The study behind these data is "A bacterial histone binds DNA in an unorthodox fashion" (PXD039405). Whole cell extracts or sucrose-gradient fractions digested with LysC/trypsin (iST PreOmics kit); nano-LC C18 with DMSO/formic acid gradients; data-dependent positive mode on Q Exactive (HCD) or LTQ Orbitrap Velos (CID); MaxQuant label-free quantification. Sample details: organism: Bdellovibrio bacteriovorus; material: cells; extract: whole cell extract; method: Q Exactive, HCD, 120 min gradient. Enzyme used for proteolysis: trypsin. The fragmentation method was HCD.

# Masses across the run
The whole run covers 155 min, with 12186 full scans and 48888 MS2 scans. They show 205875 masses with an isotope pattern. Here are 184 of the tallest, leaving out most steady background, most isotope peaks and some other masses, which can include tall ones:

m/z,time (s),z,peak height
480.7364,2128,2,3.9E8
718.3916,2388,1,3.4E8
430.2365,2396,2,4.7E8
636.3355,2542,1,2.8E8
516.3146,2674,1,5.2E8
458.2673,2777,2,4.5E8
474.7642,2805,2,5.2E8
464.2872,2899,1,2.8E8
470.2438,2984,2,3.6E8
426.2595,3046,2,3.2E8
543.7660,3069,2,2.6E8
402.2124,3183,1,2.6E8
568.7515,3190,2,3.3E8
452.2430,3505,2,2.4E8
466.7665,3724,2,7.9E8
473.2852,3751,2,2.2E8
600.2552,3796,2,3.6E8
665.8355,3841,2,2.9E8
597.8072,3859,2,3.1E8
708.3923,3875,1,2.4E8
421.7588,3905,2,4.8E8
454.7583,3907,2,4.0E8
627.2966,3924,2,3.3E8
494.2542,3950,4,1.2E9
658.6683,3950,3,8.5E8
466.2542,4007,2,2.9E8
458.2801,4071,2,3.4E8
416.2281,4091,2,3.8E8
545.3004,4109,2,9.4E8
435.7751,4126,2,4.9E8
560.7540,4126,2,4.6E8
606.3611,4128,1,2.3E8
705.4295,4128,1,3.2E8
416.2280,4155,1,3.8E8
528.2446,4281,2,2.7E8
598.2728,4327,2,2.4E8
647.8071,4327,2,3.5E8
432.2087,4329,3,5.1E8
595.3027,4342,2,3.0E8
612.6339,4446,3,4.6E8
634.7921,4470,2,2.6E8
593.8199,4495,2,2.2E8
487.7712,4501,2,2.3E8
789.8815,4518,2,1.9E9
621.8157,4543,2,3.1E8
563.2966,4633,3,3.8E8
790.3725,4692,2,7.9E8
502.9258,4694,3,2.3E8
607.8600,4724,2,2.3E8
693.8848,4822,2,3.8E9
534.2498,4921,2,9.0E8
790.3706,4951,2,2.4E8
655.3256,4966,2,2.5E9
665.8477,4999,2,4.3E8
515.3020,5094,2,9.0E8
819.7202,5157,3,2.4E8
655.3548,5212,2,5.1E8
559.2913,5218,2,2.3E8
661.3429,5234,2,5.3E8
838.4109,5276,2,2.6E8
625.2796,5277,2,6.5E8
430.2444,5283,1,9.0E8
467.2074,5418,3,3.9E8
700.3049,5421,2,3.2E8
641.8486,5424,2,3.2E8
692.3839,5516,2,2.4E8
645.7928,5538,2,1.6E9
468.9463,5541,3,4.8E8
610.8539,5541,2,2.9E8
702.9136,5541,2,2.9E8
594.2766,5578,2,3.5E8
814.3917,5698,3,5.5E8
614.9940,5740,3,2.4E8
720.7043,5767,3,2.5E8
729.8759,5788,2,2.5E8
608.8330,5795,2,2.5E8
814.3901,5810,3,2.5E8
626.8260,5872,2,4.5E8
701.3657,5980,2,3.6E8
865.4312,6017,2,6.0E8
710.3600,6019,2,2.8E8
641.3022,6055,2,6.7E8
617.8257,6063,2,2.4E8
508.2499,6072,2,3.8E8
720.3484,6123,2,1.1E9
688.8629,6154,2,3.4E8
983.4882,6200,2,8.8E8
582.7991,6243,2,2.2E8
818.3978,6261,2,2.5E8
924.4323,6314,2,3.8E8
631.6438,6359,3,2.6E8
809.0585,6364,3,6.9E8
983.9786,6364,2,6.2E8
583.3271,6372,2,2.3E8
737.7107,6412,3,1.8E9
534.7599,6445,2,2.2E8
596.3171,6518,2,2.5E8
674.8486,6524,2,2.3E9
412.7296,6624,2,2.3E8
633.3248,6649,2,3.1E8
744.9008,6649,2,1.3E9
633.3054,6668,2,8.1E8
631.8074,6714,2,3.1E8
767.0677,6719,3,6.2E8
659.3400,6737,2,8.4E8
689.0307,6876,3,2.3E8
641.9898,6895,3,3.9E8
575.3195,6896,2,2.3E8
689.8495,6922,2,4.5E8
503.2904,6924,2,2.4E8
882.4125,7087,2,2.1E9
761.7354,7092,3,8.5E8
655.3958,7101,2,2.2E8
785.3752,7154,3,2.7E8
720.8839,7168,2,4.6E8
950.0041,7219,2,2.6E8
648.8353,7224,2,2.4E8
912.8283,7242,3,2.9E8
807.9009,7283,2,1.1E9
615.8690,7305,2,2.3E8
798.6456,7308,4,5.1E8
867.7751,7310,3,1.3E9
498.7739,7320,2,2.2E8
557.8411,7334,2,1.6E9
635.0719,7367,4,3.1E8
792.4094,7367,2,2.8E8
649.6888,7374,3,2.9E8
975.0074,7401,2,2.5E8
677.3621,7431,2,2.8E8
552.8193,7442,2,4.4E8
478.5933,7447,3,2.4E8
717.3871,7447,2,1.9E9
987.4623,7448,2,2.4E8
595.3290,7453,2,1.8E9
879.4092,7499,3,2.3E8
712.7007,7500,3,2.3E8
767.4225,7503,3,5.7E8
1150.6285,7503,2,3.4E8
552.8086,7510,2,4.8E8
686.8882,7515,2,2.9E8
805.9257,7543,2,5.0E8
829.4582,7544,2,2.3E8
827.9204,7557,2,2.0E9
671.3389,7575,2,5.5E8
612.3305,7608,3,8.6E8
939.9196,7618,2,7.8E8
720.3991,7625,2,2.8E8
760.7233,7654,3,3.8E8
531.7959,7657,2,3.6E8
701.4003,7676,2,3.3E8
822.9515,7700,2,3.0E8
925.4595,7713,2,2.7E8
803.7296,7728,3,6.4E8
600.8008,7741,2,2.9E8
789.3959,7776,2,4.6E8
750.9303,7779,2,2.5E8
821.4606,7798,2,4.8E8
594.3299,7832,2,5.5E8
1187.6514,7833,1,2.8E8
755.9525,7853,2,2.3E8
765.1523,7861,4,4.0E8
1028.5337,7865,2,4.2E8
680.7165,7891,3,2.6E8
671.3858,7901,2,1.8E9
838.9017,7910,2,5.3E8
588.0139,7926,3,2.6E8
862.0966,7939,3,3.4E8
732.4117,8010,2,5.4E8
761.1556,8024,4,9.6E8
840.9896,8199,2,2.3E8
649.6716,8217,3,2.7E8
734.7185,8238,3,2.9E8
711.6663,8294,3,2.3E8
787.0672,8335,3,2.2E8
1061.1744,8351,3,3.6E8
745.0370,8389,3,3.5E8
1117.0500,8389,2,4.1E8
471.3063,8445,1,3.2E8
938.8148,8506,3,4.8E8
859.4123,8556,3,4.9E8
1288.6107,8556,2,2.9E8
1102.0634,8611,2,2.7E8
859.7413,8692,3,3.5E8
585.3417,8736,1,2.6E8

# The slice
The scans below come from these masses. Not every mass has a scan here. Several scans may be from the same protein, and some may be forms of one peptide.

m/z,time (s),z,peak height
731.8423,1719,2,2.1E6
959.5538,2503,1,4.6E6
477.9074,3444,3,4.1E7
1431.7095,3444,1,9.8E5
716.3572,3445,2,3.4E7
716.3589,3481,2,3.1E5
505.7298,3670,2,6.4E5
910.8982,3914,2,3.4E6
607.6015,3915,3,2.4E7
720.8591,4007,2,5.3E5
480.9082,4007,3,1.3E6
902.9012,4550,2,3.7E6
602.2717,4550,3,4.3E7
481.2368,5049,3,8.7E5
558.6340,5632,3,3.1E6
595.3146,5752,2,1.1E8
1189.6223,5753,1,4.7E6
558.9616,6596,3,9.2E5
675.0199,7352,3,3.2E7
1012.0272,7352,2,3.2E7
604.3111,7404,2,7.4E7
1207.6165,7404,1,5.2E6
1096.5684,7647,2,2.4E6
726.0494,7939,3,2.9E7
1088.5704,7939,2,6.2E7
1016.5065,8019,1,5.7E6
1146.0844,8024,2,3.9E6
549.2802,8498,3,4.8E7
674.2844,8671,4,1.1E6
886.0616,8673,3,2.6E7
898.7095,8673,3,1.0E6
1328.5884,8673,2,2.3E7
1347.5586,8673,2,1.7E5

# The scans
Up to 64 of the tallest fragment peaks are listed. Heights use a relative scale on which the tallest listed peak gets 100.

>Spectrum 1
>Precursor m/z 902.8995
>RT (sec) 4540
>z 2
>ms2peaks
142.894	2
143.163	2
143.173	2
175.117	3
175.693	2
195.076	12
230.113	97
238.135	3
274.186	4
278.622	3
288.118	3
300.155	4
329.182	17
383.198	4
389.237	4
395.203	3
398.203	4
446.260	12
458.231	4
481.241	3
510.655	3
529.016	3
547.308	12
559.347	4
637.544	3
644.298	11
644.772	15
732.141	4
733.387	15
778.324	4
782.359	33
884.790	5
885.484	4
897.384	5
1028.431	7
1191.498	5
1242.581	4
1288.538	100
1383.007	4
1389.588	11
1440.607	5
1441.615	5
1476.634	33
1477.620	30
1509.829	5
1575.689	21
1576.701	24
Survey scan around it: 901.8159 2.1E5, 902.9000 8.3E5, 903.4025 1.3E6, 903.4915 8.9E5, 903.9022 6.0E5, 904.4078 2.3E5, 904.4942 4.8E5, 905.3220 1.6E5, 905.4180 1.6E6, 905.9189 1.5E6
Candidate sequences: {"TQVSTPYMDYSHGYR": 0.99}
Protein: Uncharacterized protein (Bd2005, Q6MLK3)
Fragment matches: 175.12 (y1) | 230.11 (b2) | 329.18 (b3) | 395.20 (y3) | 398.20 (b4-H2O) | 644.77 (y10++) | 782.36 (y6) | 897.38 (y7) | 1028.43 (y8) | 1191.50 (y9) | 1288.54 (y10) | 1389.59 (y11) | 1476.63 (y12) | 1575.69 (y13) | 1576.70 (y13 isotope)

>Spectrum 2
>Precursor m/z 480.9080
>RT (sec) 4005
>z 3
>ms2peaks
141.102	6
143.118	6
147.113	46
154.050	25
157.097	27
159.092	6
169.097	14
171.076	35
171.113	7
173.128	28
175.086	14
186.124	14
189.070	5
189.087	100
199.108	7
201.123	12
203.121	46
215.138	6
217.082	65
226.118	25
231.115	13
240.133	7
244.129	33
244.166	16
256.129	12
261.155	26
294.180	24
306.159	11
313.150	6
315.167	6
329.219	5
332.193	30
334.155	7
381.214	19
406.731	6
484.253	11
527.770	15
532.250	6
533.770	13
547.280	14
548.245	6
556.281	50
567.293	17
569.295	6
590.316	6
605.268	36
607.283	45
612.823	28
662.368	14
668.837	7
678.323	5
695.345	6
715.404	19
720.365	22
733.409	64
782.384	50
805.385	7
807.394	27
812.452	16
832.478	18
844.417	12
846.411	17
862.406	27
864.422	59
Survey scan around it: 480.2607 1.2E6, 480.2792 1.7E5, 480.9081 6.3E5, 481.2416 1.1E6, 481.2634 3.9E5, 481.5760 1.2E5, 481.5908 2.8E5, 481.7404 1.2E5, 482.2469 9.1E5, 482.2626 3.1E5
Candidate sequences: {"SELGSK(cam)SQWSFK": 0.90}
Protein: Uncharacterized protein (Bd2005, Q6MLK3)
Fragment matches: 147.11 (y1) | 159.09 (imm W) | 189.09 (a2) | 217.08 (b2) | 294.18 (y2) | 381.21 (y3) | 484.25 (y7++) | 527.77 (y8++) | 547.28 (y9-H2O++) | 556.28 (y9++) | 567.29 (y4) | 612.82 (y10++) | 668.84 (y11-NH3++) | 678.32 (y5-NH3) | 695.35 (y5) | 782.38 (y6)

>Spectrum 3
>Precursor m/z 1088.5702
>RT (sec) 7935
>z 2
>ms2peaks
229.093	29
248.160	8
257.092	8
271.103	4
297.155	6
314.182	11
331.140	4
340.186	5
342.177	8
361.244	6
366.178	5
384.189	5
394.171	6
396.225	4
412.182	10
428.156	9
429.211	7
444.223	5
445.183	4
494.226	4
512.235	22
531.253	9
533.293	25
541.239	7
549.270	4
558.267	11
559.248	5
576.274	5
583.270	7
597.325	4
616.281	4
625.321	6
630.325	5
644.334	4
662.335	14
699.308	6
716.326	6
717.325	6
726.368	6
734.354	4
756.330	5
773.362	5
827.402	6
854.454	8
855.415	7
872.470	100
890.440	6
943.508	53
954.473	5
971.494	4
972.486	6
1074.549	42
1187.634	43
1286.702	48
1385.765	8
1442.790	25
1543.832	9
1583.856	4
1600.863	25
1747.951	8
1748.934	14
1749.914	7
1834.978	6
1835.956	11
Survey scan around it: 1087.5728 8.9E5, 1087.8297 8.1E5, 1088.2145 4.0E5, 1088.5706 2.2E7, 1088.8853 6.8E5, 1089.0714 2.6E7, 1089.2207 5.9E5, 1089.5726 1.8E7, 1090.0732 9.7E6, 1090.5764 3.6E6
Candidate sequences: {"GGNLSFGTGVVIMAPLEGDITK": 0.99}
Protein: Uncharacterized protein (Bd2005, Q6MLK3)
Fragment matches: 229.09 (b3) | 248.16 (y2) | 314.18 (a4) | 340.19 (internal-PLE) | 342.18 (b4) | 361.24 (y3) | 412.18 (b5-NH3) | 429.21 (b5) | 512.24 (internal-PLEGD) | 533.29 (y5) | 558.27 (b6-H2O) | 559.25 (b6-NH3) | 576.27 (b6) | 625.32 (internal-PLEGDI) | 662.34 (y6) | 717.33 (b8-NH3) | 734.35 (b8) | 773.36 (b9-H2O) | 854.45 (y8-H2O) | 872.47 (y8) | 890.44 (b10) | 943.51 (y9) | 971.49 (b11-H2O) | 972.49 (b11-NH3) | 1074.55 (y10) | 1187.63 (y11) | 1286.70 (y12) | 1385.77 (y13) | 1442.79 (y14) | 1543.83 (y15) | 1600.86 (y16) | 1834.98 (y18)

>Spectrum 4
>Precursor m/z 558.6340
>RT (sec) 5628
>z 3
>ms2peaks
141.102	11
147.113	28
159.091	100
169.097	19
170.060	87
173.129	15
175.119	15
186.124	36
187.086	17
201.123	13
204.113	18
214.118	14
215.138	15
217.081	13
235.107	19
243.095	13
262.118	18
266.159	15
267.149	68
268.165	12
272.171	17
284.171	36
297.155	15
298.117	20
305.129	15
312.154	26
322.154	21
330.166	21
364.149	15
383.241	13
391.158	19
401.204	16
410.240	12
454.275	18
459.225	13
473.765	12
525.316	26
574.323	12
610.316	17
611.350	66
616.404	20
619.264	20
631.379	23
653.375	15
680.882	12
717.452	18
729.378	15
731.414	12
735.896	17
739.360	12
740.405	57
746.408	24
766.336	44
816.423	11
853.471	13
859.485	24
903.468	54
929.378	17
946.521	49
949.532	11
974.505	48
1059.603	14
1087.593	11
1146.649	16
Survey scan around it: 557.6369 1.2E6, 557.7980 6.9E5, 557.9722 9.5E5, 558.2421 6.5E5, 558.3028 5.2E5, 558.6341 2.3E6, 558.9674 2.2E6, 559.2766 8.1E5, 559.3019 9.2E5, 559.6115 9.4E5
Candidate sequences: {"WQGGVSLSLDK(cam)DIAK": 0.65}
Protein: Uncharacterized protein (Bd2005, Q6MLK3), if the peptide is right
Fragment matches: 147.11 (y1) | 159.09 (imm W) | 201.12 (y2-NH3) | 214.12 (internal-GGV) | 298.12 (b2-NH3) | 473.77 (y8++) | 631.38 (y5) | 729.38 (y6-NH3) | 735.90 (y14-NH3++) | 746.41 (y6) | 859.49 (y7) | 946.52 (y8) | 1059.60 (y9) | 1146.65 (y10)

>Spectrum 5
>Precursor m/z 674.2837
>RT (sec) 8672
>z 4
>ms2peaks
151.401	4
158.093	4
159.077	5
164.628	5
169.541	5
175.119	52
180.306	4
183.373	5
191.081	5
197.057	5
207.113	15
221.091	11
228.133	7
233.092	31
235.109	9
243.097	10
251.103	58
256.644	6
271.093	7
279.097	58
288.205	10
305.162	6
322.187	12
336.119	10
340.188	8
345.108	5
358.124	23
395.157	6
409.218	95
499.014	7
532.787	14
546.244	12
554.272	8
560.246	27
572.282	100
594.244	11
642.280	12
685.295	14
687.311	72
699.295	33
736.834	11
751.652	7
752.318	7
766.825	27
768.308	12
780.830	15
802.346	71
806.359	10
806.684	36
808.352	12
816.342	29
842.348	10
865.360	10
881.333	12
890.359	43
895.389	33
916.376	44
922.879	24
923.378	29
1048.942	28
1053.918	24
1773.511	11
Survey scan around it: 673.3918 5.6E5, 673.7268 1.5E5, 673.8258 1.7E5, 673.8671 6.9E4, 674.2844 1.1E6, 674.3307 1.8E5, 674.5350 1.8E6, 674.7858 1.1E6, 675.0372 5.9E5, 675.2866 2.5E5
Candidate sequences: {"YDYGVGLFPFAEYAFNDDYSFR and a potassium ion in place of a proton (+37.956 Da), position not fixed by the fragments": 0.90}
Protein: Uncharacterized protein (Bd2005, Q6MLK3)
Fragment matches: 158.09 (y1-NH3) | 175.12 (y1) | 207.11 (internal-YA-CO) | 221.09 (internal-YG) | 235.11 (internal-YA) | 251.10 (a2) | 279.10 (b2) | 305.16 (y2-NH3) | 322.19 (y2) | 336.12 (internal-DYG) | 409.22 (y3) | 554.27 (y4-H2O) | 572.28 (y4) | 687.31 (y5) | 802.35 (y6) | 890.36 (y14++) | 916.38 (y7) | 1048.94 (y17++)

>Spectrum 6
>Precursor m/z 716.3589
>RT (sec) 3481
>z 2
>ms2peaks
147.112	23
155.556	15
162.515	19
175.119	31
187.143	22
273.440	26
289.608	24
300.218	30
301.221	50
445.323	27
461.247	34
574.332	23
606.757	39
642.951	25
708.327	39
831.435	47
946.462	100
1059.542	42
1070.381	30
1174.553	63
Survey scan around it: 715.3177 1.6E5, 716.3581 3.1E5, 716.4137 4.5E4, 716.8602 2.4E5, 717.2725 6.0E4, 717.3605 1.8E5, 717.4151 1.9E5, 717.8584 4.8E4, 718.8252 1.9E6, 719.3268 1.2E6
Candidate sequences: {"KEDIDQEITNAR": 0.99}
Protein: Uncharacterized protein (Bd2005, Q6MLK3)
Fragment matches: 175.12 (y1) | 461.25 (y4) | 574.33 (y5) | 831.44 (y7) | 946.46 (y8) | 1059.54 (y9)

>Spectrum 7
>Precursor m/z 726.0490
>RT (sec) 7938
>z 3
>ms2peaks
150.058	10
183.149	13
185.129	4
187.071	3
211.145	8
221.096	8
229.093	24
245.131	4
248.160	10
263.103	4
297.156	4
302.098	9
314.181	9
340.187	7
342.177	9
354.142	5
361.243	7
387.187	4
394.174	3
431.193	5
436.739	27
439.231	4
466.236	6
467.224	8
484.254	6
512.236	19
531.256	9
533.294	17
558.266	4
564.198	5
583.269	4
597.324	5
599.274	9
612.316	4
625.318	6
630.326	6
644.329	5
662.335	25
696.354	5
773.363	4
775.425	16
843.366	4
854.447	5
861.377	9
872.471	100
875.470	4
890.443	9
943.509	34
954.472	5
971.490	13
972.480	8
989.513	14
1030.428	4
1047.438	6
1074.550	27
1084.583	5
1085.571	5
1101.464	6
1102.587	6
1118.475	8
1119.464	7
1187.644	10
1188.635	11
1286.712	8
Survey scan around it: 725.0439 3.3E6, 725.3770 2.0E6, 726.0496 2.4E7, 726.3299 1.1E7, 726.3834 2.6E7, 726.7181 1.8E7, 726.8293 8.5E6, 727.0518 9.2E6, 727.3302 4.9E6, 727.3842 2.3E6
The same neutral mass as scan 3, in a different charge state and at about the same time. Recurring here: that scan's y3, y5, y6, y8, y9, y10, y11 and y12.
Candidate sequences: {"GGNLSFGTGVVIMAPLEGDITK": 0.99}
Protein: Uncharacterized protein (Bd2005, Q6MLK3)
Fragment matches: 183.15 (internal-PL-CO) | 187.07 (internal-EG) | 211.15 (internal-PL) | 229.09 (b3) | 245.13 (internal-IM) | 248.16 (y2) | 302.10 (internal-EGD) | 314.18 (a4) | 340.19 (internal-PLE) | 342.18 (b4) | 361.24 (y3) | 387.19 (internal-GDIT) | 436.74 (y8++) | 512.24 (internal-PLEGD) | 533.29 (y5) | 558.27 (b6-H2O) | 625.32 (internal-PLEGDI) | 644.33 (y6-H2O) | 662.34 (y6) | 773.36 (b9-H2O) | 775.43 (y7) | 872.47 (y8) | 890.44 (b10) | 943.51 (y9) | 971.49 (b11-H2O) | 972.48 (b11-NH3) | 989.51 (b11) | 1074.55 (y10) | 1084.58 (b12-H2O) | 1085.57 (b12-NH3) | 1102.59 (b12) | 1187.64 (y11) | 1286.71 (y12)

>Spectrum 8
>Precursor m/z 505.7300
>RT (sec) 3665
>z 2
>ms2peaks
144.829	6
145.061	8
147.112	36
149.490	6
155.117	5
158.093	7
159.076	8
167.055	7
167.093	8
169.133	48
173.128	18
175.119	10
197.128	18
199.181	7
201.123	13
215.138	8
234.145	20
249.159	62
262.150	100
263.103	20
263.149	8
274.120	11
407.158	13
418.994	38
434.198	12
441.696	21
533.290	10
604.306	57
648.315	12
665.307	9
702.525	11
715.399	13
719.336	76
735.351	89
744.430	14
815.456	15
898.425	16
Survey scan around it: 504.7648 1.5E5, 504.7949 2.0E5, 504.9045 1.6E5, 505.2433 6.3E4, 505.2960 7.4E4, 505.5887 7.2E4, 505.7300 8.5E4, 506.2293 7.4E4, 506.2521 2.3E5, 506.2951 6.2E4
Candidate sequences: {"GSFDVAGDSR": 0.99}
Protein: Uncharacterized protein (Bd2005, Q6MLK3)
Fragment matches: 145.06 (b2) | 158.09 (y1-NH3) | 175.12 (y1) | 262.15 (y2) | 274.12 (b3-H2O) | 407.16 (b4) | 434.20 (y4) | 604.31 (y6) | 719.34 (y7)

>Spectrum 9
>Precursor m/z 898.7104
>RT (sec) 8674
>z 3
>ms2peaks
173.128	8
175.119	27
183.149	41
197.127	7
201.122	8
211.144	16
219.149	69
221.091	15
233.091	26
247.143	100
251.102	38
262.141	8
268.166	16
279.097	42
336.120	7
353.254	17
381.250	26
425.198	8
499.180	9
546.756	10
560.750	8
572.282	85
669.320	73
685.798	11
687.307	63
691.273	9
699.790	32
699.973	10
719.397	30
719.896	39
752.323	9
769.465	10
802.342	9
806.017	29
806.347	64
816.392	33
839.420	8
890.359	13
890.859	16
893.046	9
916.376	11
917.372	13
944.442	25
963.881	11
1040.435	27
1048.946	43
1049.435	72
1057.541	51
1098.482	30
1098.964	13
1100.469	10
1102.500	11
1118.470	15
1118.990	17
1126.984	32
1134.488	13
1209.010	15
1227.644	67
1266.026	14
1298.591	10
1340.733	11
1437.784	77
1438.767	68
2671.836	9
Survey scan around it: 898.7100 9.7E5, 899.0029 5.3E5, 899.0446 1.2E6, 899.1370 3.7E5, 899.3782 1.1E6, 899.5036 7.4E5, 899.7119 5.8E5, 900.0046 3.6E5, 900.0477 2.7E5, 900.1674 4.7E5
The same neutral mass as scan 5, in a different charge state and at about the same time. A modification may sit on another residue here, which would move the fragments between the two sites. Shared peaks include scan 5's b2, y1, y4, y5, y6, y7, y14++ and y17++.
Candidate sequences: {"YDYGVGLFPFAEYAFNDDYSFR, carrying a calcium ion in place of two protons (+37.947 Da) at an undetermined site": 0.90}
Protein: Uncharacterized protein (Bd2005, Q6MLK3)
Fragment matches: 175.12 (y1) | 251.10 (a2) | 279.10 (b2) | 336.12 (internal-DYG) | 499.18 (b4) | 572.28 (y4) | 687.31 (y5) | 802.34 (y6) | 806.02 (y20+++) | 806.35 (y20+++ isotope) | 890.36 (y14++) | 890.86 (y14++ isotope) | 893.05 (prec-NH3+++) | 916.38 (y7) | 963.88 (y15++) | 1040.44 (y17-NH3++) | 1048.95 (y17++) | 1098.48 (y18++) | 1118.47 (y19-NH3++) | 1126.98 (y19++) | 1134.49 (y9) | 1266.03 (y21++)

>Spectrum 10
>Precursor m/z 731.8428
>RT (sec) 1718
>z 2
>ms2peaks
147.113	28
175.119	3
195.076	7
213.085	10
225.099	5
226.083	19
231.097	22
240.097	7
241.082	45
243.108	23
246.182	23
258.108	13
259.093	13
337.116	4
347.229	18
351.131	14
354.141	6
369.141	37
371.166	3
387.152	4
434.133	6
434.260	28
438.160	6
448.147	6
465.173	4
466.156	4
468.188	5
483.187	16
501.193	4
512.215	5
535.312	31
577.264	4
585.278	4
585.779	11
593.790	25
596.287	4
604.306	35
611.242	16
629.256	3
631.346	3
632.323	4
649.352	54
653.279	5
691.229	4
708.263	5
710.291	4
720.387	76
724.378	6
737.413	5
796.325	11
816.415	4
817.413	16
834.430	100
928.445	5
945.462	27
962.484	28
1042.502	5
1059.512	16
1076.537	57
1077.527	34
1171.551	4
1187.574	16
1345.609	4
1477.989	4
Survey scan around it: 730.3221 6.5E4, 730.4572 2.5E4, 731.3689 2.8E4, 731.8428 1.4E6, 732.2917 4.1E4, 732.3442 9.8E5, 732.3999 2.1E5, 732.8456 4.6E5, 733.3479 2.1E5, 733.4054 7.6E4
Candidate sequences: {"EEQNQNANTSTVK": 0.99}
Protein: Uncharacterized protein (Bd2005, Q6MLK3)
Fragment matches: 147.11 (y1) | 231.10 (a2) | 240.10 (internal-EQ-H2O) | 241.08 (b2-H2O) | 243.11 (internal-QN) | 246.18 (y2) | 258.11 (internal-EQ) | 259.09 (b2) | 347.23 (y3) | 369.14 (b3-H2O) | 371.17 (internal-QNQ) | 387.15 (b3) | 434.26 (y4) | 483.19 (b4-H2O) | 501.19 (b4) | 535.31 (y5) | 593.79 (y11-H2O++) | 611.24 (b5-H2O) | 629.26 (b5) | 631.35 (y6-H2O) | 632.32 (y6-NH3) | 649.35 (y6) | 720.39 (y7) | 796.33 (b7-H2O) | 816.42 (y8-H2O) | 817.41 (y8-NH3) | 834.43 (y8) | 945.46 (y9-NH3) | 962.48 (y9) | 1059.51 (y10-NH3) | 1076.54 (y10) | 1187.57 (y11-NH3)

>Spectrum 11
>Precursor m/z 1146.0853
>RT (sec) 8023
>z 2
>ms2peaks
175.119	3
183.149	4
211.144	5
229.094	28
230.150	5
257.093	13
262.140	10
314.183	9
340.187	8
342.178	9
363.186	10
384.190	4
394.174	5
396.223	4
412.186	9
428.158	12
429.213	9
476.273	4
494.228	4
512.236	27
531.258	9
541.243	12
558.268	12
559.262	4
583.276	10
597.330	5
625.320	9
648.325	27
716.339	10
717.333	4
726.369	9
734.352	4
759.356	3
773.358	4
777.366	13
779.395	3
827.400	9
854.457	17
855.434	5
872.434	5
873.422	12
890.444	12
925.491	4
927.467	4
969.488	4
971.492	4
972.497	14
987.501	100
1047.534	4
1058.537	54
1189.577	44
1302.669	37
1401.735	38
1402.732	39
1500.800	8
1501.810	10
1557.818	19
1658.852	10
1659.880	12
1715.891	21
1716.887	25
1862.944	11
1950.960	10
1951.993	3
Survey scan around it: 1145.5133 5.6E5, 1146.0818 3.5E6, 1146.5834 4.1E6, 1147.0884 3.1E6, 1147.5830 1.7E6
Against scan 3, the neutral mass is about 115.03 Da heavier. Recurring here: that scan's b3, b4, b5, b8 and b10. Moved by the same mass: scan 3's y2 to 363.19 (y3 here), y3 to 476.27 (y4 here), y5 to 648.33 (y6 here), y6 to 777.37 (y7 here), y8 to 987.50 (y9 here).
Candidate sequences: {"GGNLSFGTGVVIMAPLEGDITKD": 0.99}
Protein: Uncharacterized protein (Bd2005, Q6MLK3)
Fragment matches: 183.15 (internal-PL-CO) | 211.14 (internal-PL) | 229.09 (b3) | 230.15 (internal-TK) | 262.14 (y2) | 314.18 (a4) | 340.19 (internal-PLE) | 342.18 (b4) | 363.19 (y3) | 412.19 (b5-NH3) | 429.21 (b5) | 476.27 (y4) | 512.24 (internal-PLEGD) | 558.27 (b6-H2O) | 559.26 (b6-NH3) | 625.32 (internal-PLEGDI) | 648.33 (y6) | 716.34 (b8-H2O) | 717.33 (b8-NH3) | 734.35 (b8) | 759.36 (y7-H2O) | 773.36 (b9-H2O) | 777.37 (y7) | 872.43 (b10-H2O) | 873.42 (b10-NH3) | 890.44 (b10) | 969.49 (y9-H2O) | 971.49 (b11-H2O) | 972.50 (b11-NH3) | 987.50 (y9) | 1058.54 (y10) | 1189.58 (y11) | 1302.67 (y12) | 1401.74 (b15) | 1402.73 (b15 isotope) | 1500.80 (y14) | 1501.81 (y14 isotope) | 1557.82 (y15) | 1658.85 (y16) | 1715.89 (y17) | 1716.89 (y17 isotope) | 1862.94 (y18)

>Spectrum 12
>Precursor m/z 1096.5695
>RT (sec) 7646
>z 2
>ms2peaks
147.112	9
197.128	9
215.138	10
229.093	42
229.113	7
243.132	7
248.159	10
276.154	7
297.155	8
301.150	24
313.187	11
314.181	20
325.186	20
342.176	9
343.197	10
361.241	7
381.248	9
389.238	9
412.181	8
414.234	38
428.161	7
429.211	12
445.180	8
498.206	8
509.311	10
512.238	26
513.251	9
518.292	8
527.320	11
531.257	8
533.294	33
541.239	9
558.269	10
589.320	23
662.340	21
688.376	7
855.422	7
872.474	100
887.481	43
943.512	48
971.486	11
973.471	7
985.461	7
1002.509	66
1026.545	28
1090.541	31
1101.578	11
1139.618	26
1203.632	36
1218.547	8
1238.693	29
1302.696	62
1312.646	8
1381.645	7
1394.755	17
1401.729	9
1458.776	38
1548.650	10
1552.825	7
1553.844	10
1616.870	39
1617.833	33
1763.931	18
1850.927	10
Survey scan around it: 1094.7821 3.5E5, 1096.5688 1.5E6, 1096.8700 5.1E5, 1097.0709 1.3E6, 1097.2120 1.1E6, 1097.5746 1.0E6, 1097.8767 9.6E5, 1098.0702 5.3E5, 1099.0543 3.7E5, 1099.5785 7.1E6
Against scan 3, the neutral mass is about 16.00 Da heavier. Recurring here: that scan's b4, b5, y2, y3, y5, y6, y8 and y9. Shifted by that mass: scan 3's y10 to 1090.54, y11 to 1203.63, y12 to 1302.70, y14 to 1458.78, y16 to 1616.87.
Candidate sequences: {"GGNLSFGTGVVIM(ox)APLEGDITK": 0.99}
Protein: Uncharacterized protein (Bd2005, Q6MLK3)
Fragment matches: 147.11 (y1) | 197.13 (internal-IT-H2O) | 215.14 (internal-IT) | 229.09 (b3) | 248.16 (y2) | 314.18 (a4) | 342.18 (b4) | 361.24 (y3) | 412.18 (b5-NH3) | 429.21 (b5) | 512.24 (internal-PLEGD) | 533.29 (y5) | 558.27 (b6-H2O) | 662.34 (y6) | 872.47 (y8) | 943.51 (y9) | 971.49 (b11-H2O) | 1026.55 (y10-CH4SO) | 1090.54 (y10) | 1203.63 (y11) | 1238.69 (y12-CH4SO) | 1302.70 (y12) | 1458.78 (y14) | 1616.87 (y16) | 1763.93 (y17) | 1850.93 (y18)

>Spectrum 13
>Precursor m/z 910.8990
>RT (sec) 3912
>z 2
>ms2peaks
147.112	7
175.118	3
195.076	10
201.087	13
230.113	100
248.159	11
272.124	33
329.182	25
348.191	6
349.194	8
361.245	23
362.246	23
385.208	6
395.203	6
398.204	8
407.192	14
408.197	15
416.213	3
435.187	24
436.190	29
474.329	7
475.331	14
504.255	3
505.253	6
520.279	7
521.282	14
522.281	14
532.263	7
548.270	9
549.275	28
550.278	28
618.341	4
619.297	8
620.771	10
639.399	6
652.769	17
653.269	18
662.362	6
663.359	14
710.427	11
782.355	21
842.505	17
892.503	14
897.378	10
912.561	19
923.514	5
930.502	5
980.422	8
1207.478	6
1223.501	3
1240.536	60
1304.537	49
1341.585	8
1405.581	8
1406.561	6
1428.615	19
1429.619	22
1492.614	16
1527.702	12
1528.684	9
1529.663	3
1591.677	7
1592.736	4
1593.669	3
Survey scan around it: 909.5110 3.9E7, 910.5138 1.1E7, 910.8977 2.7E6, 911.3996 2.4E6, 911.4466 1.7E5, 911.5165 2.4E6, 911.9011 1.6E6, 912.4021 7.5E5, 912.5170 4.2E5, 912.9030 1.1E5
Relative to scan 1, this peptide measures about 16.00 Da heavier. Shared peaks include scan 1's b2, b3, y1, y3, y6 and y7. Moved by the same mass, divided by the ion's charge: scan 1's y9 to 1207.48, y10 to 1304.54, y10++ to 652.77, y11 to 1405.58, y12 to 1492.61.
Candidate sequences: {"TQVSTPYM(ox)DYSHGYR": 0.99}
Protein: Uncharacterized protein (Bd2005, Q6MLK3)
Fragment matches: 175.12 (y1) | 230.11 (b2) | 329.18 (b3) | 385.21 (internal-VSTP) | 395.20 (y3) | 398.20 (b4-H2O) | 416.21 (b4) | 532.26 (y4) | 619.30 (y5) | 620.77 (y10-CH4SO++) | 652.77 (y10++) | 653.27 (y10++ isotope) | 782.36 (y6) | 897.38 (y7) | 980.42 (y8-CH4SO) | 1207.48 (y9) | 1240.54 (y10-CH4SO) | 1304.54 (y10) | 1341.59 (y11-CH4SO) | 1405.58 (y11) | 1428.62 (y12-CH4SO) | 1429.62 (y12-CH4SO isotope) | 1492.61 (y12) | 1591.68 (y13)

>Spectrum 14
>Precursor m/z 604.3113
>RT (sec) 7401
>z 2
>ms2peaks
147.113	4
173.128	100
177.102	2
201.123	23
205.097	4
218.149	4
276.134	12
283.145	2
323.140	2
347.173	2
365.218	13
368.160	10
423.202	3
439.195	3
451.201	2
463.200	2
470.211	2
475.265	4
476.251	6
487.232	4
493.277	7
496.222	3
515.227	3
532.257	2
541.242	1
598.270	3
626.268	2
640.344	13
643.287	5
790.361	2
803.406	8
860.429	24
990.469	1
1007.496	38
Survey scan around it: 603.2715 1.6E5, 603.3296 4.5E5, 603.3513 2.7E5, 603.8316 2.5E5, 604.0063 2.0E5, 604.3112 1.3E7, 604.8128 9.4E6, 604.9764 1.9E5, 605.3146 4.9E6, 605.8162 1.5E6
Candidate sequences: {"TVFGYFQFAK": 0.99}
Protein: Uncharacterized protein (Bd2005, Q6MLK3)
Fragment matches: 147.11 (y1) | 173.13 (a2) | 177.10 (internal-FG-CO) | 201.12 (b2) | 205.10 (internal-FG) | 218.15 (y2) | 276.13 (internal-FQ) | 347.17 (internal-QFA) | 365.22 (y3) | 368.16 (internal-FGY) | 423.20 (internal-FQF) | 439.20 (internal-YFQ) | 475.27 (y4-H2O) | 476.25 (y4-NH3) | 493.28 (y4) | 496.22 (internal-GYFQ) | 515.23 (internal-FGYF) | 640.34 (y5) | 803.41 (y6) | 860.43 (y7) | 990.47 (b8) | 1007.50 (y8)

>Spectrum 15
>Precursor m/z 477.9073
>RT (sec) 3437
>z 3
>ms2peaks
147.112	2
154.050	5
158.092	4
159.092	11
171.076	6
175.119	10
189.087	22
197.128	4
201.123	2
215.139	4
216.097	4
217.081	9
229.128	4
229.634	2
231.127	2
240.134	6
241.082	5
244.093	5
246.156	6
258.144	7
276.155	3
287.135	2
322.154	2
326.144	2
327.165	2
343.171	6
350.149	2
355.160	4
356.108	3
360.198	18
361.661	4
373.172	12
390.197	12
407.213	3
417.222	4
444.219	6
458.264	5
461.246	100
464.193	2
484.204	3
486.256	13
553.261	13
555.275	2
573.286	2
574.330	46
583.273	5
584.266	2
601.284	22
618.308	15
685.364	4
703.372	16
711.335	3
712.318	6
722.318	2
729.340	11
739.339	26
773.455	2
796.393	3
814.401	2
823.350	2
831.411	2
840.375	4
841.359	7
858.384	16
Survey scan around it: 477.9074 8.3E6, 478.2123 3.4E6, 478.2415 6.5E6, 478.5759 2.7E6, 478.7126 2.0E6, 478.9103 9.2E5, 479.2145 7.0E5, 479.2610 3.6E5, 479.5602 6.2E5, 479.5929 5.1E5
Same neutral mass as scan 6, in a different charge state. Recurring here: that scan's y1, y4 and y5.
Candidate sequences: {"KEDIDQEITNAR": 0.99}
Protein: Uncharacterized protein (Bd2005, Q6MLK3)
Fragment matches: 158.09 (y1-NH3) | 175.12 (y1) | 197.13 (internal-IT-H2O) | 215.14 (internal-IT) | 216.10 (internal-TN) | 229.13 (y2-NH3) | 231.13 (y4++) | 240.13 (b2-H2O) | 244.09 (internal-DQ) | 246.16 (y2) | 258.14 (b2) | 287.14 (internal-TNA) | 343.17 (y3-NH3) | 355.16 (b3-H2O) | 360.20 (y3) | 373.17 (b3) | 407.21 (y7-H2O++) | 444.22 (y4-NH3) | 458.26 (a4) | 461.25 (y4) | 486.26 (b4) | 573.29 (a5) | 574.33 (y5) | 583.27 (b5-H2O) | 601.28 (b5) | 685.36 (y6-H2O) | 703.37 (y6) | 711.34 (b6-H2O) | 712.32 (b6-NH3) | 729.34 (b6) | 814.40 (y7-NH3) | 840.38 (b7-H2O) | 841.36 (b7-NH3) | 858.38 (b7)

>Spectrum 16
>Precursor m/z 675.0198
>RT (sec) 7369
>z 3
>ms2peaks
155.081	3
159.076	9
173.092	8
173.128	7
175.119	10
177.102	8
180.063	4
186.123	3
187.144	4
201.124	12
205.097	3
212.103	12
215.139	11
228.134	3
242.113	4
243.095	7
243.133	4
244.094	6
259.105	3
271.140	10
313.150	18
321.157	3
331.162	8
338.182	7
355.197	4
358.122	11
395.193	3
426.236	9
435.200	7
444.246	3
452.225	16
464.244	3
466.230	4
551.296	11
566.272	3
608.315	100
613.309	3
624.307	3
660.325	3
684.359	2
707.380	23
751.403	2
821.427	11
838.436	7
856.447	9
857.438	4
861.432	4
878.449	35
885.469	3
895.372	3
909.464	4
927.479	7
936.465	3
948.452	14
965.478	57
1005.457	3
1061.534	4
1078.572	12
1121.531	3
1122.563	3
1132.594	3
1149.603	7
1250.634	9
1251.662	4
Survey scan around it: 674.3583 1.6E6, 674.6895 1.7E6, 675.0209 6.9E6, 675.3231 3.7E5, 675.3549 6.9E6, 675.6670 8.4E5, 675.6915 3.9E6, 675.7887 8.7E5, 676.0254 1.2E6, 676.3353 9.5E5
Candidate sequences: {"ASATIESLTALSGNVGVNYR": 0.99}
Protein: Uncharacterized protein (Bd2005, Q6MLK3)
Fragment matches: 155.08 (internal-AT-H2O) | 159.08 (b2) | 173.09 (internal-AT) | 173.13 (internal-SL-CO) | 175.12 (y1) | 187.14 (internal-TI-CO) | 201.12 (internal-SL) | 212.10 (b3-H2O) | 215.14 (internal-TI) | 243.13 (internal-IE) | 259.11 (internal-SGN) | 271.14 (internal-GNV) | 313.15 (b4-H2O) | 321.16 (y2-NH3) | 331.16 (b4) | 338.18 (y2) | 426.24 (b5-H2O) | 435.20 (y3-NH3) | 444.25 (b5) | 452.23 (y3) | 551.30 (y4) | 608.32 (y5) | 660.33 (b7) | 707.38 (y6) | 821.43 (y7) | 838.44 (y16-NH3++) | 856.45 (b9-H2O) | 878.45 (y8) | 927.48 (b10-H2O) | 948.45 (y9-NH3) | 965.48 (y9) | 1061.53 (y10-NH3) | 1078.57 (y10) | 1149.60 (y11)

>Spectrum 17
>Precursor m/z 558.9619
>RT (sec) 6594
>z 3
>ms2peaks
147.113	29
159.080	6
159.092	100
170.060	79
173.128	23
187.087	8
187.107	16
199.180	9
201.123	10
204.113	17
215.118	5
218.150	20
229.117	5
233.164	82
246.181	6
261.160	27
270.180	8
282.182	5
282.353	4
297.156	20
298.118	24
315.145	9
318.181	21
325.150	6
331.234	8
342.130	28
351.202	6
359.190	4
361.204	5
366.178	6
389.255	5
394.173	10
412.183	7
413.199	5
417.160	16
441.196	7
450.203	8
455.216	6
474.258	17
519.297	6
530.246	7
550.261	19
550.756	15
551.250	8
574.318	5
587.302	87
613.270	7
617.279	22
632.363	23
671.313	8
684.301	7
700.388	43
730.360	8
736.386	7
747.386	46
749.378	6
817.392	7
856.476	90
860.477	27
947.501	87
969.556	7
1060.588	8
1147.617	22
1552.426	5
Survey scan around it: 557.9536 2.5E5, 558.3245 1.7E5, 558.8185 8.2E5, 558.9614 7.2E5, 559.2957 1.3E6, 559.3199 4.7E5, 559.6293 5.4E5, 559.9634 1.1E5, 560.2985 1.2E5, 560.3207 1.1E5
Candidate sequences: {"WQGGVSLSLDK(cm)DIAK": 0.75}
Protein: Uncharacterized protein (Bd2005, Q6MLK3), if the peptide is right
Fragment matches: 147.11 (y1) | 159.09 (imm W) | 201.12 (y2-NH3) | 215.12 (y4-NH3++) | 218.15 (y2) | 298.12 (b2-NH3) | 315.15 (b2) | 331.23 (y3) | 417.16 (internal-DK(cm)D) | 474.26 (y8++) | 530.25 (internal-LDK(cm)D) | 574.32 (y10++) | 632.36 (y5) | 730.36 (y6-NH3) | 736.39 (y14-NH3++) | 747.39 (y6) | 860.48 (y7) | 947.50 (y8) | 1060.59 (y9) | 1147.62 (y10)

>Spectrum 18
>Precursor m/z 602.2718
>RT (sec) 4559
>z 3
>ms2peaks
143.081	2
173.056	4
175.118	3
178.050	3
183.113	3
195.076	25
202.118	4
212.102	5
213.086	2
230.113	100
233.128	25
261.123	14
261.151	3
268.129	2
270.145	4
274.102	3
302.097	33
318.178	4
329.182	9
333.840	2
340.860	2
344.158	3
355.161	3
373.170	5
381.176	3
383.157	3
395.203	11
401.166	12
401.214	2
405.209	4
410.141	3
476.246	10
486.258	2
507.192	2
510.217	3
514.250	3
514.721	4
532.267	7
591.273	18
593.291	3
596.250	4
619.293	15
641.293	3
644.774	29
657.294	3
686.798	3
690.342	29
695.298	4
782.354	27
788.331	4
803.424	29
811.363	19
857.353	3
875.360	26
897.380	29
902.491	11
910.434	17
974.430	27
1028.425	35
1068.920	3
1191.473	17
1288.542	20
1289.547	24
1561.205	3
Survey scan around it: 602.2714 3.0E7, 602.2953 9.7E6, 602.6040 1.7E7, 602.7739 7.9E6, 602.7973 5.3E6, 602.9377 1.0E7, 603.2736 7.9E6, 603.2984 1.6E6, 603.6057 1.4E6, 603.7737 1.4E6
The same neutral mass as scan 1, at another charge and at about the same time. The peaks in common include that scan's y1, y3, y6, y7, y8, y9, y10 and y10++.
Candidate sequences: {"TQVSTPYMDYSHGYR": 0.99}
Protein: Uncharacterized protein (Bd2005, Q6MLK3)
Fragment matches: 175.12 (y1) | 202.12 (a2) | 212.10 (b2-H2O) | 213.09 (b2-NH3) | 230.11 (b2) | 233.13 (internal-PY-CO) | 261.12 (internal-PY) | 329.18 (b3) | 395.20 (y3) | 410.14 (internal-YMD) | 507.19 (internal-PYMD) | 514.25 (y4-H2O) | 514.72 (y8++) | 532.27 (y4) | 596.25 (y9++) | 619.29 (y5) | 644.77 (y10++) | 695.30 (y11++) | 782.35 (y6) | 897.38 (y7) | 1028.43 (y8) | 1191.47 (y9) | 1288.54 (y10) | 1289.55 (y10 isotope)

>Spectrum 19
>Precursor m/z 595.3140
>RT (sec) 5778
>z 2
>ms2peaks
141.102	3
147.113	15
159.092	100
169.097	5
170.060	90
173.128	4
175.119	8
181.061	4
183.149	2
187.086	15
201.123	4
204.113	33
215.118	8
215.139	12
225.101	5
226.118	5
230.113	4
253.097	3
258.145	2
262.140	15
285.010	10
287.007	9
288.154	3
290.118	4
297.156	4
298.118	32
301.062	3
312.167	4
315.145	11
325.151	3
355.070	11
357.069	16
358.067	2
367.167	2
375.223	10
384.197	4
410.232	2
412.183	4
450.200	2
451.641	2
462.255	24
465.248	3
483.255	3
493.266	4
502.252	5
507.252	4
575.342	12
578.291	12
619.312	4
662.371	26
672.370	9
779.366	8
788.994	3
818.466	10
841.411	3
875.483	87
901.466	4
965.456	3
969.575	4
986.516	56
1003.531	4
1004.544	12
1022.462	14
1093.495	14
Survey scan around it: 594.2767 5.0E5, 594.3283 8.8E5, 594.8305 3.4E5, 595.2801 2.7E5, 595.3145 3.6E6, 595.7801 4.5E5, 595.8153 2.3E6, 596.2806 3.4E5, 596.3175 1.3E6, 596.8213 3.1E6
Candidate sequences: {"WQGGVSLSLDK": 0.99}
Protein: Uncharacterized protein (Bd2005, Q6MLK3)
Fragment matches: 147.11 (y1) | 159.09 (imm W) | 173.13 (internal-SL-CO) | 201.12 (internal-SL) | 262.14 (y2) | 288.15 (internal-SLS) | 298.12 (b2-NH3) | 315.15 (b2) | 375.22 (y3) | 462.26 (y4) | 493.27 (y10-H2O++) | 575.34 (y5) | 662.37 (y6) | 818.47 (y8) | 875.48 (y9) | 986.52 (y10-NH3) | 1003.53 (y10)

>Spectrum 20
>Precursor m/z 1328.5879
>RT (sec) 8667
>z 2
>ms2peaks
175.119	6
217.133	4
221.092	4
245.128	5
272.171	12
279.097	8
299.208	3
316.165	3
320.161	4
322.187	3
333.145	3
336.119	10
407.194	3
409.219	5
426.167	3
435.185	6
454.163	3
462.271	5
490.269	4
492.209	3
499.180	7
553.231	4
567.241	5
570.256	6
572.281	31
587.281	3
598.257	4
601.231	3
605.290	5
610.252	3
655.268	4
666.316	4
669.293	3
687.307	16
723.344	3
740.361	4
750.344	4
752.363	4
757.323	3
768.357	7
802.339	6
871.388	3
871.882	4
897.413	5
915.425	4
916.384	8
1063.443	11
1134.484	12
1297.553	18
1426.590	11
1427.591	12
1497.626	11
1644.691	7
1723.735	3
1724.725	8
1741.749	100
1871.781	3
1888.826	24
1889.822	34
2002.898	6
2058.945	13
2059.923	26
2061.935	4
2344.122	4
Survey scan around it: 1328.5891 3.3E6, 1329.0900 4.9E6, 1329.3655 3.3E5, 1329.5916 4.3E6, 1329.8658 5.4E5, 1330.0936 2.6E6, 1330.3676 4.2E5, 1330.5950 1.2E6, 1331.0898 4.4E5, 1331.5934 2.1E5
Against scan 5, the neutral mass is about 37.94 Da lighter. Shared peaks include that scan's b2, y1, y2, y3, y4, y5, y6 and y7. Moved by the same mass, divided by the ion's charge: that scan's y14++ to 871.39.
Candidate sequences: {"YDYGVGLFPFAEYAFNDDYSFR": 0.98}
Protein: Uncharacterized protein (Bd2005, Q6MLK3)
Fragment matches: 175.12 (y1) | 217.13 (internal-FP-CO) | 221.09 (internal-YG) | 245.13 (internal-FP) | 279.10 (b2) | 316.17 (internal-PFA) | 320.16 (internal-YGV) | 322.19 (y2) | 336.12 (internal-DYG) | 409.22 (y3) | 435.19 (internal-DYGV) | 499.18 (b4) | 570.26 (a5) | 572.28 (y4) | 598.26 (b5) | 655.27 (b6) | 669.29 (y5-H2O) | 687.31 (y5) | 740.36 (a7) | 750.34 (b7-H2O) | 768.36 (b7) | 802.34 (y6) | 871.39 (y14++) | 871.88 (y14++ isotope) | 897.41 (b8-H2O) | 915.43 (b8) | 916.38 (y7) | 1063.44 (y8) | 1134.48 (y9) | 1297.55 (y10) | 1426.59 (y11) | 1427.59 (y11 isotope) | 1497.63 (y12) | 1644.69 (y13) | 1723.74 (y14-H2O) | 1724.73 (y14-NH3) | 1741.75 (y14) | 1871.78 (y15-NH3) | 1888.83 (y15) | 1889.82 (y15 isotope) | 2058.95 (y17)

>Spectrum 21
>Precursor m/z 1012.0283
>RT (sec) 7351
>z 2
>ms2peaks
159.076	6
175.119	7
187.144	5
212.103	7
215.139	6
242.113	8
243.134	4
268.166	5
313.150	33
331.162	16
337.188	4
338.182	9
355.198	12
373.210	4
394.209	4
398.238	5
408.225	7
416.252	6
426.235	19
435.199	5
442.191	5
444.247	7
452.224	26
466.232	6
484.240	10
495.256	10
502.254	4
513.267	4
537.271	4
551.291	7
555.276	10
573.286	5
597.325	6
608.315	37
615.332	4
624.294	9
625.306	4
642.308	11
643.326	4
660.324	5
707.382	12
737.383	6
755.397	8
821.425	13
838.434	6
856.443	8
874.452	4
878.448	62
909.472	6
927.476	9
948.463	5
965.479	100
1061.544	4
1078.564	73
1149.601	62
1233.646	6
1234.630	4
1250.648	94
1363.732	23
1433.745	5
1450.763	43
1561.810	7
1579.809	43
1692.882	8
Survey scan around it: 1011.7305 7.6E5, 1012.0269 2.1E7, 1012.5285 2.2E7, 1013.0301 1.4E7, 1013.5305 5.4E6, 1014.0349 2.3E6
Same neutral mass as scan 16, at another charge and at about the same time. The peaks in common include that scan's y4, y5, y6, y7, y8, y9, y10 and y11.
Candidate sequences: {"ASATIESLTALSGNVGVNYR": 0.99}
Protein: Uncharacterized protein (Bd2005, Q6MLK3)
Fragment matches: 159.08 (b2) | 175.12 (y1) | 187.14 (internal-TI-CO) | 212.10 (b3-H2O) | 215.14 (internal-TI) | 243.13 (internal-IE) | 313.15 (b4-H2O) | 331.16 (b4) | 338.18 (y2) | 373.21 (internal-SATI) | 416.25 (a5) | 426.24 (b5-H2O) | 435.20 (y3-NH3) | 444.25 (b5) | 452.22 (y3) | 551.29 (y4) | 555.28 (b6-H2O) | 573.29 (b6) | 608.32 (y5) | 642.31 (b7-H2O) | 660.32 (b7) | 707.38 (y6) | 755.40 (b8-H2O) | 821.43 (y7) | 838.43 (y16-NH3++) | 856.44 (b9-H2O) | 874.45 (b9) | 878.45 (y8) | 927.48 (b10-H2O) | 965.48 (y9) | 1061.54 (y10-NH3) | 1078.56 (y10) | 1149.60 (y11) | 1250.65 (y12) | 1363.73 (y13) | 1433.75 (y14-NH3) | 1450.76 (y14) | 1561.81 (y15-H2O) | 1579.81 (y15) | 1692.88 (y16)

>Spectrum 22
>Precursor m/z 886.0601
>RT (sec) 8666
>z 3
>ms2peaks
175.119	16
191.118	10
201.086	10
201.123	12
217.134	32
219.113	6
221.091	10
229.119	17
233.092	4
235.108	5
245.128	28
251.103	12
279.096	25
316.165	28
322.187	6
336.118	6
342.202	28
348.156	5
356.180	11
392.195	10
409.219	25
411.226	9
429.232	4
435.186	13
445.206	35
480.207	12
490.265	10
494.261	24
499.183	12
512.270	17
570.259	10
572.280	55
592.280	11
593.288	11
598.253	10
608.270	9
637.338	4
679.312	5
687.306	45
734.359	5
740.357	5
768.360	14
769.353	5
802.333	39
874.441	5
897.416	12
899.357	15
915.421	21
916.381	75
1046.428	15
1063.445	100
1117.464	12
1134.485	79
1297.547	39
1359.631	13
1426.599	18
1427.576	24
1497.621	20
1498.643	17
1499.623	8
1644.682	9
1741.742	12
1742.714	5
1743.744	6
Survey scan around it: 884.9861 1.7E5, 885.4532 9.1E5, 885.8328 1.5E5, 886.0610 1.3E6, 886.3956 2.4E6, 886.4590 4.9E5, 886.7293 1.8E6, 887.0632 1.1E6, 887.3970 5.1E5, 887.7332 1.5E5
The same neutral mass as scan 20, at another charge and at about the same time. Shared peaks include scan 20's y7, y8, y9, y10, y11, y12, y13 and y14.
Candidate sequences: {"YDYGVGLFPFAEYAFNDDYSFR": 0.99}
Protein: Uncharacterized protein (Bd2005, Q6MLK3)
Fragment matches: 175.12 (y1) | 191.12 (internal-FA-CO) | 201.09 (internal-AE) | 217.13 (internal-FP-CO) | 219.11 (internal-FA) | 221.09 (internal-YG) | 235.11 (internal-YA) | 245.13 (internal-FP) | 251.10 (a2) | 279.10 (b2) | 316.17 (internal-PFA) | 322.19 (y2) | 336.12 (internal-DYG) | 348.16 (internal-FAE) | 392.20 (y3-NH3) | 409.22 (y3) | 435.19 (internal-DYGV) | 445.21 (internal-PFAE) | 499.18 (b4) | 570.26 (a5) | 572.28 (y4) | 598.25 (b5) | 608.27 (internal-PFAEY) | 679.31 (internal-PFAEYA) | 687.31 (y5) | 740.36 (a7) | 768.36 (b7) | 802.33 (y6) | 897.42 (b8-H2O) | 899.36 (y7-NH3) | 915.42 (b8) | 916.38 (y7) | 1046.43 (y8-NH3) | 1063.45 (y8) | 1117.46 (y9-NH3) | 1134.49 (y9) | 1297.55 (y10) | 1359.63 (b12) | 1426.60 (y11) | 1497.62 (y12) | 1644.68 (y13) | 1741.74 (y14)

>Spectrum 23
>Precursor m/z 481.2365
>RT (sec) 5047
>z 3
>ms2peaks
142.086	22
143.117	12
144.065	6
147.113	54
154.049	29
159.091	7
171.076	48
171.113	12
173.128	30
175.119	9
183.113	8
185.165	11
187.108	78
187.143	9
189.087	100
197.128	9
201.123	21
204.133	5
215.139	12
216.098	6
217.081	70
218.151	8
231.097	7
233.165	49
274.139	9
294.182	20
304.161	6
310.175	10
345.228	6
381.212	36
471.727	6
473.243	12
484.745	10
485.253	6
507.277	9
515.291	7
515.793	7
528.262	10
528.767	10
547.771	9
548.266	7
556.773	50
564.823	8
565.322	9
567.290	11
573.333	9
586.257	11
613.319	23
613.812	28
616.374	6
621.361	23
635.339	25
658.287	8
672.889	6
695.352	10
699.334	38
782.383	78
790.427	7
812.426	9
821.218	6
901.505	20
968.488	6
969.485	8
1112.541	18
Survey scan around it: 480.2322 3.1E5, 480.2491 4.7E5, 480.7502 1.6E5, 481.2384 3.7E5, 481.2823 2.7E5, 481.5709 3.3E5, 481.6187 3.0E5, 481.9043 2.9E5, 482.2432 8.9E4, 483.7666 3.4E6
Against scan 2, this peptide measures about 0.99 Da heavier. The peaks in common include scan 2's b2, y1, y2, y3, y4, y5 and y6. Moved by the same mass, divided by the ion's charge: scan 2's y7++ to 484.75, y8++ to 528.26, y9++ to 556.77, y10++ to 613.32.
Candidate sequences: {"SELGSK(cm)SQWSFK": 0.75}
Protein: Uncharacterized protein (Bd2005, Q6MLK3), if the peptide is right
Fragment matches: 143.12 (internal-LG-CO) | 147.11 (y1) | 159.09 (imm W) | 171.11 (internal-LG) | 189.09 (a2) | 216.10 (internal-SQ) | 217.08 (b2) | 274.14 (internal-SK(cm)) | 294.18 (y2) | 381.21 (y3) | 484.75 (y7++) | 528.26 (y8++) | 528.77 (y8++ isotope) | 547.77 (y9-H2O++) | 548.27 (y9-NH3++) | 556.77 (y9++) | 567.29 (y4) | 613.32 (y10++) | 695.35 (y5) | 782.38 (y6) | 968.49 (y7) | 1112.54 (y9)

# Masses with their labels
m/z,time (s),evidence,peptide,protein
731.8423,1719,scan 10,EEQNQNANTSTVK,Uncharacterized protein (Q6MLK3)
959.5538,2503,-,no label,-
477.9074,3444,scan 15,KEDIDQEITNAR,Uncharacterized protein (Q6MLK3)
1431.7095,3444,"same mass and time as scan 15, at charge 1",KEDIDQEITNAR,Uncharacterized protein (Q6MLK3)
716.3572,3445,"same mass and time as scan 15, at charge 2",KEDIDQEITNAR,Uncharacterized protein (Q6MLK3)
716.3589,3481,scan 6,KEDIDQEITNAR,Uncharacterized protein (Q6MLK3)
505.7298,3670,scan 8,GSFDVAGDSR,Uncharacterized protein (Q6MLK3)
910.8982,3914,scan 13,TQVSTPYM(ox)DYSHGYR,Uncharacterized protein (Q6MLK3)
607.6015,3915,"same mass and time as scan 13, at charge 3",TQVSTPYM(ox)DYSHGYR,Uncharacterized protein (Q6MLK3)
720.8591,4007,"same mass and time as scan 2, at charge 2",SELGSK(cam)SQWSFK,Uncharacterized protein (Q6MLK3)
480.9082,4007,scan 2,SELGSK(cam)SQWSFK,Uncharacterized protein (Q6MLK3)
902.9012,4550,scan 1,TQVSTPYMDYSHGYR,Uncharacterized protein (Q6MLK3)
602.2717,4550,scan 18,TQVSTPYMDYSHGYR,Uncharacterized protein (Q6MLK3)
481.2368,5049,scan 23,SELGSK(cm)SQWSFK (uncertain),"Uncharacterized protein (Q6MLK3), if the peptide is right"
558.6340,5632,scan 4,WQGGVSLSLDK(cam)DIAK (uncertain),"Uncharacterized protein (Q6MLK3), if the peptide is right"
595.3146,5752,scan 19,WQGGVSLSLDK,Uncharacterized protein (Q6MLK3)
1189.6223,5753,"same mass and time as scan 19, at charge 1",WQGGVSLSLDK,Uncharacterized protein (Q6MLK3)
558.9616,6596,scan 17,WQGGVSLSLDK(cm)DIAK (uncertain),"Uncharacterized protein (Q6MLK3), if the peptide is right"
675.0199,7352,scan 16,ASATIESLTALSGNVGVNYR,Uncharacterized protein (Q6MLK3)
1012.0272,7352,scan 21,ASATIESLTALSGNVGVNYR,Uncharacterized protein (Q6MLK3)
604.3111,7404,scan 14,TVFGYFQFAK,Uncharacterized protein (Q6MLK3)
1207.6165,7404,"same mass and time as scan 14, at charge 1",TVFGYFQFAK,Uncharacterized protein (Q6MLK3)
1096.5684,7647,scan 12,GGNLSFGTGVVIM(ox)APLEGDITK,Uncharacterized protein (Q6MLK3)
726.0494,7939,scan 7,GGNLSFGTGVVIMAPLEGDITK,Uncharacterized protein (Q6MLK3)
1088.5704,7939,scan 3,GGNLSFGTGVVIMAPLEGDITK,Uncharacterized protein (Q6MLK3)
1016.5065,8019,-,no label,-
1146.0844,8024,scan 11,GGNLSFGTGVVIMAPLEGDITKD,Uncharacterized protein (Q6MLK3)
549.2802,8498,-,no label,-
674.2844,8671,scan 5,YDYGVGLFPFAEYAFNDDYSFR + a potassium ion in place of a proton (+37.956 Da) (site open),Uncharacterized protein (Q6MLK3)
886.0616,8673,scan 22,YDYGVGLFPFAEYAFNDDYSFR,Uncharacterized protein (Q6MLK3)
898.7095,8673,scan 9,"YDYGVGLFPFAEYAFNDDYSFR plus a calcium ion in place of two protons (+37.947 Da), site not determined",Uncharacterized protein (Q6MLK3)
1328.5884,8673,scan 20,YDYGVGLFPFAEYAFNDDYSFR,Uncharacterized protein (Q6MLK3)
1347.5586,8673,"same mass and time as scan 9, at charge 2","YDYGVGLFPFAEYAFNDDYSFR plus a calcium ion in place of two protons (+37.947 Da), site not determined",Uncharacterized protein (Q6MLK3)

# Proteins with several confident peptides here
- Scans 1, 2, 3, 5, 6, 7, 8, 9, 10, 11, 12, 13, 14, 15, 16, 18, 19, 20, 21 and 22: 11 peptides of Uncharacterized protein (Bd2005, Q6MLK3). These scans cover residues 23-35, 46-57, 60-71, 94-113, 117-139, 155-169, 214-224 and 229-270 of its 325 residues. Scans 4, 17 and 23 may belong here too.